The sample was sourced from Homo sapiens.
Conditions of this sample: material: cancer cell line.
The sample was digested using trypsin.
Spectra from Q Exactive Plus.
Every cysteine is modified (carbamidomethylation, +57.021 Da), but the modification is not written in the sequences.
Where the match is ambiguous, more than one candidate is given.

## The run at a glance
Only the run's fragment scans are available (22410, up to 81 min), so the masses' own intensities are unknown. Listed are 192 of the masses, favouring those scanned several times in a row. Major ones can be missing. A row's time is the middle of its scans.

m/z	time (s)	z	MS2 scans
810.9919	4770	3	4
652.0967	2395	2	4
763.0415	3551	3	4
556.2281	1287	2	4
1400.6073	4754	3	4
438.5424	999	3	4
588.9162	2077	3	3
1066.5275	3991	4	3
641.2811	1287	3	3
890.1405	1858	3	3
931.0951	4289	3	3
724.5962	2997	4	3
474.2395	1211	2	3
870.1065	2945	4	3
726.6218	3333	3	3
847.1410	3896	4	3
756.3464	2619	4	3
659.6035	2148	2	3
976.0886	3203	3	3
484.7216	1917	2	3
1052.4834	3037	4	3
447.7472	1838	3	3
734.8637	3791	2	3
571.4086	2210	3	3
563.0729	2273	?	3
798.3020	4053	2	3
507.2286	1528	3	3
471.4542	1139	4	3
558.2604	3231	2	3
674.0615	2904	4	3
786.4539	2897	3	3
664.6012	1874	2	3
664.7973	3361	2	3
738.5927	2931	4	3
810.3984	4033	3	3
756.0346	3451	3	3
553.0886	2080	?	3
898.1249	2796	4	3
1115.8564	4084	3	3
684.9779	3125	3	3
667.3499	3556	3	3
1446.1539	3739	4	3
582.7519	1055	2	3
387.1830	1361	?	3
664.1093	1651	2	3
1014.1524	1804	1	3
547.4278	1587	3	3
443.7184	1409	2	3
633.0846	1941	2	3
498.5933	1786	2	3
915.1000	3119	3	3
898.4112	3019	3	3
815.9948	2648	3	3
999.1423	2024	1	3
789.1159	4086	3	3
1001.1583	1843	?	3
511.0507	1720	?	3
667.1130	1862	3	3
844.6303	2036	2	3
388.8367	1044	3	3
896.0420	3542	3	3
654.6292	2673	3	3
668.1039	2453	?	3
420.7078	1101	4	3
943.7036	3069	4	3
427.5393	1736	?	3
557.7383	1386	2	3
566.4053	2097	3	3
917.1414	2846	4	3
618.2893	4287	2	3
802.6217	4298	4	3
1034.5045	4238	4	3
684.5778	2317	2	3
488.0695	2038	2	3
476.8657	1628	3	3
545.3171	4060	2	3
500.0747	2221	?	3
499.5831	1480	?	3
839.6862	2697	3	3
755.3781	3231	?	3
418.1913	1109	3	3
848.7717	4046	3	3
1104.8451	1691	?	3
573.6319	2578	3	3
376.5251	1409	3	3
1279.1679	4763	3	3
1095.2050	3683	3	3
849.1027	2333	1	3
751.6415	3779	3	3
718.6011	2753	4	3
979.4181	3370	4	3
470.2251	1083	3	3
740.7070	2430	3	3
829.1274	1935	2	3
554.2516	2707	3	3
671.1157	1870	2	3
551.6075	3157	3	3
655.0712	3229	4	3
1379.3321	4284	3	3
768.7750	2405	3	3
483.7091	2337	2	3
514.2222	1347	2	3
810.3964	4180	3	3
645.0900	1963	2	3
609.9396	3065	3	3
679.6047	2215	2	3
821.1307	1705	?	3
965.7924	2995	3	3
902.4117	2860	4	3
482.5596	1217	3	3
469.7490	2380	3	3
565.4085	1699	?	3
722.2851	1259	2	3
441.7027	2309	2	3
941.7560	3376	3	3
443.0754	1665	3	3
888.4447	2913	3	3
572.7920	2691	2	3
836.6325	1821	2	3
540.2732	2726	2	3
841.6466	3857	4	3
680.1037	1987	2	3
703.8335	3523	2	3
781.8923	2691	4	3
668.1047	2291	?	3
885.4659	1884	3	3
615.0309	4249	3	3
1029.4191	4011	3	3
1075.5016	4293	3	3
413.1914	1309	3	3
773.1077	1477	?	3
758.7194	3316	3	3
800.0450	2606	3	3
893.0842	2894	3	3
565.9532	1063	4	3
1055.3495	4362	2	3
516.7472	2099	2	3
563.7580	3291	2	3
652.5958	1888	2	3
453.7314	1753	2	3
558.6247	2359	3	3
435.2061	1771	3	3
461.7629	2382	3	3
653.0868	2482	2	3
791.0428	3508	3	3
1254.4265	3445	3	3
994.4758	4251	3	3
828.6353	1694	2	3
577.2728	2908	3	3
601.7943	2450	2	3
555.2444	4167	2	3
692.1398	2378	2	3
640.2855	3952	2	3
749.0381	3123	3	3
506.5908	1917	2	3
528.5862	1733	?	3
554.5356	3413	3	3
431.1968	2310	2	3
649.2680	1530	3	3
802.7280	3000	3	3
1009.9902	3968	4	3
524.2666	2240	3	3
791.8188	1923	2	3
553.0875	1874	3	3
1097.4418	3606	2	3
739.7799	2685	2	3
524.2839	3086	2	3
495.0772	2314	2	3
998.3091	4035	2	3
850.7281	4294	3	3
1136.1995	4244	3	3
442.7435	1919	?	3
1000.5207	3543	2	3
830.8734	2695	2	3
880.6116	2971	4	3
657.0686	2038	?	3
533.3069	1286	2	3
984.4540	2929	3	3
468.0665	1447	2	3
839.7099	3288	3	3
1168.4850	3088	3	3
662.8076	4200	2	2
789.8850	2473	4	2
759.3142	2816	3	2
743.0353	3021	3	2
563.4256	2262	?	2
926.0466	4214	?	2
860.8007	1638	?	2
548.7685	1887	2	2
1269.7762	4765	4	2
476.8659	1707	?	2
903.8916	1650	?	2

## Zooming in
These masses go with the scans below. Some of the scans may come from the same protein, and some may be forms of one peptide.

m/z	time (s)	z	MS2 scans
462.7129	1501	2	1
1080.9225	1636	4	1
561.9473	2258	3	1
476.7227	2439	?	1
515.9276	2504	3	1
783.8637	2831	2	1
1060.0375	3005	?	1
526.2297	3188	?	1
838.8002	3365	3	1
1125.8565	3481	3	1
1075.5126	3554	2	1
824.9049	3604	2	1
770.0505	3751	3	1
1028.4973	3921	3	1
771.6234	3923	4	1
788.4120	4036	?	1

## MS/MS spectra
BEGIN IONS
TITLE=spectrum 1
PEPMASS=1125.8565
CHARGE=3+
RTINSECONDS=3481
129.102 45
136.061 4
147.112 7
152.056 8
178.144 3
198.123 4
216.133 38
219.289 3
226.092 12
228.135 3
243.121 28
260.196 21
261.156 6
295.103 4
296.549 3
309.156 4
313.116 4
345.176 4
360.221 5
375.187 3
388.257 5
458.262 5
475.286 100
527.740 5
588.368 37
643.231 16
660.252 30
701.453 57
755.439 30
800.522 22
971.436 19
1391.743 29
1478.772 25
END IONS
What it could be:
#1 LESKPSNGDSSSINQS[Phospho]ADSGGTDNFVLISQLK | 0.20
#2 LESKPS[Phospho]NGDSSSINQSADSGGTDNFVLISQLK | 0.20
#3 LESKPSNGDS[Phospho]SSINQSADSGGTDNFVLISQLK | 0.15
#4 LESKPSNGDSS[Phospho]SINQSADSGGTDNFVLISQLK | 0.15
#5 something else | 0.30
Protein: Protein FAM76B (FAM76B, Q5HYJ3), if the peptide is right
Peak annotations (top candidate): y1-H2O (129.102), y1 (147.112), int. SK-H2O (198.123), int. SK (216.133), int. IN (228.135), y2 (260.196), int. ESK (345.176), int. SSSI (375.187), y3 (388.257), b4 (458.262), y4 (475.286), y5 (588.368), y6 (701.453), y7 (800.522), y18-H2O++ (971.436), y13 (1391.743), y14 (1478.772)

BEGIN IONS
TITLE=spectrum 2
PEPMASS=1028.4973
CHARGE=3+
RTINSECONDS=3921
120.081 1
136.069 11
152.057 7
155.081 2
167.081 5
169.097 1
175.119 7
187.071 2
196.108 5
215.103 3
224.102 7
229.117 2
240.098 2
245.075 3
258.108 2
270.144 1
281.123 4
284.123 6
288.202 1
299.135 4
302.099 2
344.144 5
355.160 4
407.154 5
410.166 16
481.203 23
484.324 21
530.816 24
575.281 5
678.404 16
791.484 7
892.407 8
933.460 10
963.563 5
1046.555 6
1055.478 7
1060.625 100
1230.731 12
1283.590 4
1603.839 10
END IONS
What it could be:
#1 GS[Phospho]PGEAPSNIYVEVEDEGLPATLGHPVLR | 0.85
#2 GSPGEAPS[Phospho]NIYVEVEDEGLPATLGHPVLR | 0.15
Protein: SH2 domain-containing protein 2A (SH2D2A, Q9NP31)
Peak annotations (top candidate): int. PG (155.081), int. AP (169.097), y1 (175.119), int. GE (187.071), b3-H3PO4 (224.102), int. VE (229.117), int. GEA-H2O (240.098), int. ED (245.075), int. GEA (258.108), int. PAT (270.144), b4-H3PO4 (281.123), int. PGE (284.123), y2 (288.202), int. PSN (299.135), int. DEG (302.099), int. VED (344.144), int. PGEA (355.160), b5-H3PO4 (410.166), b6-H3PO4 (481.203), y4 (484.324), y10++ (530.816), int. PSNIY (575.281), y6 (678.404), y7 (791.484), b10-H3PO4 (892.407), y9 (963.563), b11-H3PO4 (1055.478), y10 (1060.625), y12 (1230.731), b13-H3PO4 (1283.590), y15 (1603.839)

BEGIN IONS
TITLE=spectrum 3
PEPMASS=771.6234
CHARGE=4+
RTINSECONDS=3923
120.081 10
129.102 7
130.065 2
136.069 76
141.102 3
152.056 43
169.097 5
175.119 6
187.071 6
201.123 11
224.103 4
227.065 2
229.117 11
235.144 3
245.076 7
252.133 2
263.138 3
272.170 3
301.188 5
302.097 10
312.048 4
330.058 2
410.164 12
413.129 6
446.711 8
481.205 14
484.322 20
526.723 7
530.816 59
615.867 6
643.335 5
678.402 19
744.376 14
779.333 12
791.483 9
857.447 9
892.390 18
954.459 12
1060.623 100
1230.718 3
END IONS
Same neutral mass as scan 2, in a different charge state and at about the same time. Recurring here: that scan's y1, y4, y6, y7, y10, y10++ and y12.
What it could be:
#1 GS[Phospho]PGEAPSNIYVEVEDEGLPATLGHPVLR | 0.80
#2 GSPGEAPS[Phospho]NIYVEVEDEGLPATLGHPVLR | 0.05
Protein: SH2 domain-containing protein 2A (SH2D2A, Q9NP31)
Peak annotations (top candidate): int. AP-CO (141.102), int. AP (169.097), y1 (175.119), int. GE (187.071), int. VE-CO (201.123), b3-H3PO4 (224.103), int. ED-H2O (227.065), int. VE (229.117), int. YV-CO (235.144), int. ED (245.076), int. YV (263.138), int. DEG (302.097), b5-H3PO4 (410.164), b6-H3PO4 (481.205), y4 (484.322), y10++ (530.816), y12++ (615.867), y6 (678.402), b9-H3PO4 (779.333), y7 (791.483), y10 (1060.623), y12 (1230.718)

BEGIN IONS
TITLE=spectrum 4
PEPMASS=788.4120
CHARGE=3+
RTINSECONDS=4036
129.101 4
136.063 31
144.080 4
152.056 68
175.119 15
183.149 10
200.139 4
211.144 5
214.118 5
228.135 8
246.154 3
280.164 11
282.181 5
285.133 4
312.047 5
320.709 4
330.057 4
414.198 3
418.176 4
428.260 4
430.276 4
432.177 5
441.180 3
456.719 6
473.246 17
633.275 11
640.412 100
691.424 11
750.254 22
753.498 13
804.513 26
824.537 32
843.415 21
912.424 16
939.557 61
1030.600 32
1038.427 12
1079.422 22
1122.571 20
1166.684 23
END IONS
What it could be:
#1 RPAGPLVLPELPLS[Phospho]PLCPSNR | 0.90
Protein: Kinesin-like protein KIF18B (KIF18B, Q86Y91)
Peak annotations: y1 (175.119), y8-H3PO4++ (456.719), y4 (473.246), y5 (633.275), b7 (691.424), b8 (804.513), y7 (843.415), b10 (1030.600), y10-H3PO4 (1122.571)

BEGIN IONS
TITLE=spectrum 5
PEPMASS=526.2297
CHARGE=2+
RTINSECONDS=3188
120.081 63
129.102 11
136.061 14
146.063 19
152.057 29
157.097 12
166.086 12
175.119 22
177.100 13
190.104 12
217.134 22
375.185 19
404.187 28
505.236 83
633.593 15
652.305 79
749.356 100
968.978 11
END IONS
What it could be:
#1 [Acetyl]-MEPFTNDR | 0.99
Protein: Leucyl-cystinyl aminopeptidase (LNPEP, Q9UIQ6)
Peak annotations: Imm-F (120.081), a1 (146.063), y1 (175.119), y6++ (375.185), y3 (404.187), y4 (505.236), y5 (652.305), y6 (749.356)

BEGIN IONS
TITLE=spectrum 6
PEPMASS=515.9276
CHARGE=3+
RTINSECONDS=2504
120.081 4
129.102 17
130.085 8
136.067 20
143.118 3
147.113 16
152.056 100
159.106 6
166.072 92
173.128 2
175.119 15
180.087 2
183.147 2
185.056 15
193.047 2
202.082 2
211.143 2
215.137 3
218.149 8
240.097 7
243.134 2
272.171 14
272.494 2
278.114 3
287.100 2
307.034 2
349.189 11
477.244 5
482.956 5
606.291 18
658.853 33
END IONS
What it could be:
#1 DNGIRPSSLEQMAK | 0.99
Protein: Trifunctional enzyme subunit beta, mitochondrial (HADHB, P55084)
Peak annotations: y1-H2O (129.102), y1-NH3 (130.085), y1 (147.113), a2 (202.082), y2 (218.149), b3 (287.100), y3 (349.189), y4 (477.244), y5 (606.291), y12++ (658.853)

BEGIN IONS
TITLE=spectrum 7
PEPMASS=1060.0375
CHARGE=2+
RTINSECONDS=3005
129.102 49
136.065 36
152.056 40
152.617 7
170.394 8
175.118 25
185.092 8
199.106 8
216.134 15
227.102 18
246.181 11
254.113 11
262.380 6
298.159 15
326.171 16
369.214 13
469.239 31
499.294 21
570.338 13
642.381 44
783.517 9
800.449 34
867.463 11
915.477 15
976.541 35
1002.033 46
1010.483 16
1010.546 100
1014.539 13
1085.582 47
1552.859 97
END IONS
What it could be:
#1 S[Phospho]PSSKPSLAVAVDSAPEVAVK | 0.80
#2 SPS[Phospho]SKPSLAVAVDSAPEVAVK | 0.05
#3 something else | 0.15
Protein: Pre-mRNA-processing factor 17 (CDC40, O60508)
Peak annotations (top candidate): y1-H2O (129.102), int. PS (185.092), int. PE-CO (199.106), int. SK (216.134), int. PE (227.102), y2 (246.181), b3-H3PO4 (254.113), int. PEV (326.171), int. PSLA (369.214), b5-H3PO4 (469.239), y6 (642.381), y8 (800.449), y9 (915.477), y20++ (976.541), y10 (1014.539), y11 (1085.582), y16 (1552.859)

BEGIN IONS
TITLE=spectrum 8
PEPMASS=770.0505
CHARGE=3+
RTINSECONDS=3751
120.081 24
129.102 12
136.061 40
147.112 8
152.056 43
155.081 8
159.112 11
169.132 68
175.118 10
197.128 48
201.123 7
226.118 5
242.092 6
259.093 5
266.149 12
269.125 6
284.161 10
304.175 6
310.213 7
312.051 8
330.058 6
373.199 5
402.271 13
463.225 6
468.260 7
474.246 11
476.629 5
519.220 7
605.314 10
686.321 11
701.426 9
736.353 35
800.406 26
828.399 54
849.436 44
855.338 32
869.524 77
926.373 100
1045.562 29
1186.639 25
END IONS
What it could be:
#1 RFST[Phospho]PDAAPVSTEPAWLALAK | 0.55
#2 RFS[Phospho]TPDAAPVSTEPAWLALAK | 0.45
Protein: Capping protein-inhibiting regulator of actin dynamics (CRACD, Q6ZU35)
Peak annotations (top candidate): Imm-F (120.081), y1-H2O (129.102), y1 (147.112), int. PV-CO (169.132), int. PV (197.128), y2-NH3 (201.123), int. PVS-H2O (266.149), int. PVS (284.161), b2 (304.175), b3-H2O (373.199), y4 (402.271), b9-H3PO4++ (463.225), int. PAWL (468.260), b4-H3PO4 (474.246), b6-H3PO4 (686.321), y6 (701.426), b8-H3PO4 (828.399), b7 (855.338), y8 (869.524), b8 (926.373), y11 (1186.639)

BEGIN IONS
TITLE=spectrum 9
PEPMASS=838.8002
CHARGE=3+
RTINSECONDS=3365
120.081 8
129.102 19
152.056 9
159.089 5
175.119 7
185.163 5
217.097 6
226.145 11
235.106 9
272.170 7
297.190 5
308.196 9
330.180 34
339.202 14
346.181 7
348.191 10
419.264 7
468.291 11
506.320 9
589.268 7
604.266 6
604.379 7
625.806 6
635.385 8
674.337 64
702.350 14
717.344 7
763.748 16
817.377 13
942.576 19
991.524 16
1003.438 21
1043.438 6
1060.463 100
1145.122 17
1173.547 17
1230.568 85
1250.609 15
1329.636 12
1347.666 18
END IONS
What it could be:
#1 PKPPIPAKPQLPPEVY[Phospho]TIPVPR | 0.90
Protein: SH2 domain-containing protein 2A (SH2D2A, Q9NP31)
Peak annotations: y1 (175.119), y2 (272.170), int. PAK (297.190), int. PPI (308.196), int. PQL (339.202), y4 (468.291), int. PPIPAK (604.379), y10++ (625.806), int. PAKPQL (635.385), y11++ (674.337), y20+++ (763.748), y17++ (991.524), y20++ (1145.122), y10 (1250.609), y11 (1347.666)

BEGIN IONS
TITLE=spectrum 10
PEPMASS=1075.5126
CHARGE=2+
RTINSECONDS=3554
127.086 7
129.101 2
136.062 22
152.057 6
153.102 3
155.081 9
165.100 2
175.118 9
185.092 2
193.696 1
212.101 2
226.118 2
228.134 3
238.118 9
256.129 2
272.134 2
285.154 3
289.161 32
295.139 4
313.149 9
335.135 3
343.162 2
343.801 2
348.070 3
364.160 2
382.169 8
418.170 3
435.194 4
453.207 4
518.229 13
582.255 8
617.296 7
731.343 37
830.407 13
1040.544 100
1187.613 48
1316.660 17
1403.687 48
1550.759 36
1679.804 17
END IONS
What it could be:
#1 GPGTSAEFSEFPLVNVNDNR | 0.99
Protein: Zinc finger protein 148 (ZNF148, Q9UQR1)
Peak annotations: a2 (127.086), b2 (155.081), y1 (175.118), b3 (212.101), int. PGT-H2O (238.118), int. PGT (256.129), y2-NH3 (272.134), a4 (285.154), y2 (289.161), b4-H2O (295.139), b4 (313.149), int. PGTS (343.162), b5-H2O (382.169), b6-H2O (453.207), y4 (518.229), b7-H2O (582.255), y5 (617.296), y6 (731.343), y7 (830.407), y9 (1040.544), y10 (1187.613), y11 (1316.660), y12 (1403.687), y13 (1550.759), y14 (1679.804)

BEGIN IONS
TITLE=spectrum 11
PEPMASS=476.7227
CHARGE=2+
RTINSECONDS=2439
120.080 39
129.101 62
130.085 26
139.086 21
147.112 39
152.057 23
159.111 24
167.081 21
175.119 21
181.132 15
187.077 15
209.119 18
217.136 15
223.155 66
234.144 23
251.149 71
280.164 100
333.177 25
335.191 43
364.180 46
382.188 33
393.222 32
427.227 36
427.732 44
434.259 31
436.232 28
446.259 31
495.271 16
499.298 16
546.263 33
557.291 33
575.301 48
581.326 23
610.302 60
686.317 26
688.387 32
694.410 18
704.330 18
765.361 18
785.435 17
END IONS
What it could be:
#1 S[Phospho]PLELGEK | 0.99
Protein: NGFI-A-binding protein 2 (NAB2, Q15742)
Peak annotations: y1-H2O (129.101), y1-NH3 (130.085), y1 (147.112), b2-H3PO4 (167.081), b3-H3PO4 (280.164), y3 (333.177), y7++ (393.222), parent-H3PO4++ (427.732), y4 (446.259), y5-H2O (557.291), y5 (575.301), y6 (688.387), y7 (785.435)

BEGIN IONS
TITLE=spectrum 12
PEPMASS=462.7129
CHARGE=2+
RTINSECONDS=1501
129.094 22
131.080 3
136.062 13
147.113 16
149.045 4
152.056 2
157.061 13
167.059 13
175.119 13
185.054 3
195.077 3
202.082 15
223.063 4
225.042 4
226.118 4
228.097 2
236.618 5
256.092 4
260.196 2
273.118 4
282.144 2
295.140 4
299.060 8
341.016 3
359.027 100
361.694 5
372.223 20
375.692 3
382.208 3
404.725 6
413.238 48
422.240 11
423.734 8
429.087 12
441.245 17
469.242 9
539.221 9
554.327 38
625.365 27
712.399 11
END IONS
What it could be:
#1 NSAIS[Phospho]PQK | 0.99
Protein: Zinc finger protein 644 (ZNF644, Q9H582)
Peak annotations: y1 (147.113), b2-NH3 (185.054), b2 (202.082), b3-NH3 (256.092), b3 (273.118), y3 (372.223), y4-H3PO4 (441.245), y4 (539.221), y5-H3PO4 (554.327), y6-H3PO4 (625.365), y7-H3PO4 (712.399)

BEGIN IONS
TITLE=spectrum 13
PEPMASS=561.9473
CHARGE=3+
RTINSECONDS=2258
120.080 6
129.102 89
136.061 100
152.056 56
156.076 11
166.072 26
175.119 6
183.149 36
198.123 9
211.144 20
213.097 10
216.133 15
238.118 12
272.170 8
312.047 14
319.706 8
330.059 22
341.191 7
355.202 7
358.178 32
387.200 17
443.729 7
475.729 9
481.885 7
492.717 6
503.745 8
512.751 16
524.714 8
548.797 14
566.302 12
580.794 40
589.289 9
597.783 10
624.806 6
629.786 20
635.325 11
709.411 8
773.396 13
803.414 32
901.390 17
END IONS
What it could be:
#1 SKPIPIM[Oxidation]PAS[Phospho]PQKGH | 0.99
Protein: Dynamin-1-like protein (DNM1L, O00429)
Peak annotations: y1 (156.076), b2-H2O (198.123), y2 (213.097), b2 (216.133), y3 (341.191), int. PIM[Oxidation] (358.178), y9-H3PO4++ (475.729), y9-CH4SO++ (492.717), y9++ (524.714), y5 (566.302), y11-H3PO4++ (580.794), y11-CH4SO++ (597.783), y11++ (629.786), y6-H3PO4 (635.325), y8-H3PO4 (803.414), y8 (901.390)

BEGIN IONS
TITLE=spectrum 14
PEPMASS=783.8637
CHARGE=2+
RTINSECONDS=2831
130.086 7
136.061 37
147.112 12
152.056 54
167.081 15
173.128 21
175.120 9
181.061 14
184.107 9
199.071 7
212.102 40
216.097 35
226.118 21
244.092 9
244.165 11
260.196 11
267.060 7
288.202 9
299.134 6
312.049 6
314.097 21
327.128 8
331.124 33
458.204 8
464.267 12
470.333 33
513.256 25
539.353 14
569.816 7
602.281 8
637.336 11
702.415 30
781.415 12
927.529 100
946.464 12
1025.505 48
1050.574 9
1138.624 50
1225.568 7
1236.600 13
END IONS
What it could be:
#1 SQDPNPQYS[Phospho]PIIK | 0.99
Protein: SH2 domain-containing protein 2A (SH2D2A, Q9NP31)
Peak annotations: y1-NH3 (130.086), y1 (147.112), int. PN-CO (184.107), b2-NH3 (199.071), int. PN (212.102), b2 (216.097), int. PQ (226.118), int. QD (244.092), y2 (260.196), b3-NH3 (314.097), int. DPN (327.128), b3 (331.124), y8-H3PO4++ (464.267), y4 (470.333), y8++ (513.256), y5-H3PO4 (539.353), y10-H3PO4++ (569.816), y5 (637.336), y6-H3PO4 (702.415), y8-H3PO4 (927.529), y8 (1025.505), y10-H3PO4 (1138.624), y10 (1236.600)

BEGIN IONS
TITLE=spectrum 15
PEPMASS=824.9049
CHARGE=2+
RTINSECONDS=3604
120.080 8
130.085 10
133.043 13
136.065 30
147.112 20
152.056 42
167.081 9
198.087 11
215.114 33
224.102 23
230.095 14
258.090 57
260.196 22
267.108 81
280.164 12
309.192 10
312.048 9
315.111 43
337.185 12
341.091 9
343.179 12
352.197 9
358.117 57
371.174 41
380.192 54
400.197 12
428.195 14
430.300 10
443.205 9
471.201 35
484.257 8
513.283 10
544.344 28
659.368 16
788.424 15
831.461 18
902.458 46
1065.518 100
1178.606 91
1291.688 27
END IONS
What it could be: not identified

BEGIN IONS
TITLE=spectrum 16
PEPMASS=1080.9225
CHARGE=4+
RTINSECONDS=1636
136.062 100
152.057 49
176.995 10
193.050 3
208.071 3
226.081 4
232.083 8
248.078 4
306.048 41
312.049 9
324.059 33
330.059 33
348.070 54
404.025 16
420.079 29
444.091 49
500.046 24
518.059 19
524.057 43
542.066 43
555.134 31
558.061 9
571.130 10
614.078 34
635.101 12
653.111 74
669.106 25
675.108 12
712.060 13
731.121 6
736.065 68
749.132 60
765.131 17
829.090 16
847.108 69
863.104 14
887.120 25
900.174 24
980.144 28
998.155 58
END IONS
What it could be: unknown

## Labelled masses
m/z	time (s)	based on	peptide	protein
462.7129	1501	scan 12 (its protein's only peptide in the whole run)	NSAIS[Phospho]PQK	ZNF644 (rests on one peptide)
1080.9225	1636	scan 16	not assigned	-
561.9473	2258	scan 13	SKPIPIM[Oxidation]PAS[Phospho]PQKGH	DNM1L
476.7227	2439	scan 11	S[Phospho]PLELGEK	NAB2
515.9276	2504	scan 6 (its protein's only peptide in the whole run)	DNGIRPSSLEQMAK	HADHB (rests on one peptide)
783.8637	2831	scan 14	SQDPNPQYS[Phospho]PIIK	SH2D2A
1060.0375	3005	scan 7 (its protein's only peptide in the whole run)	S[Phospho]PSSKPSLAVAVDSAPEVAVK (site uncertain)	CDC40 (rests on one peptide)
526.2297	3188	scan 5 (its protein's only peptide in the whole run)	[Acetyl]-MEPFTNDR	LNPEP (rests on one peptide)
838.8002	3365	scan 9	PKPPIPAKPQLPPEVY[Phospho]TIPVPR	SH2D2A
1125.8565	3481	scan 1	LESKPSNGDSSSINQS[Phospho]ADSGGTDNFVLISQLK (only a guess)	FAM76B, if the peptide is right
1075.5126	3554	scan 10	GPGTSAEFSEFPLVNVNDNR	ZNF148
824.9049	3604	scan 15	not assigned	-
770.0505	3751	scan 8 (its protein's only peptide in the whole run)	RFST[Phospho]PDAAPVSTEPAWLALAK (site uncertain)	CRACD (rests on one peptide)
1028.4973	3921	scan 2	GS[Phospho]PGEAPSNIYVEVEDEGLPATLGHPVLR (site uncertain)	SH2D2A
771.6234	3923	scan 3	GS[Phospho]PGEAPSNIYVEVEDEGLPATLGHPVLR (site uncertain)	SH2D2A
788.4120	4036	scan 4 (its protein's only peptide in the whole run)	RPAGPLVLPELPLS[Phospho]PLCPSNR	KIF18B (rests on one peptide)

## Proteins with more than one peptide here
- Scans 2, 3, 9 and 14: 3 peptides of SH2 domain-containing protein 2A (SH2D2A, Q9NP31). These scans cover residues 209-221, 245-266 and 295-323 of its 389 residues.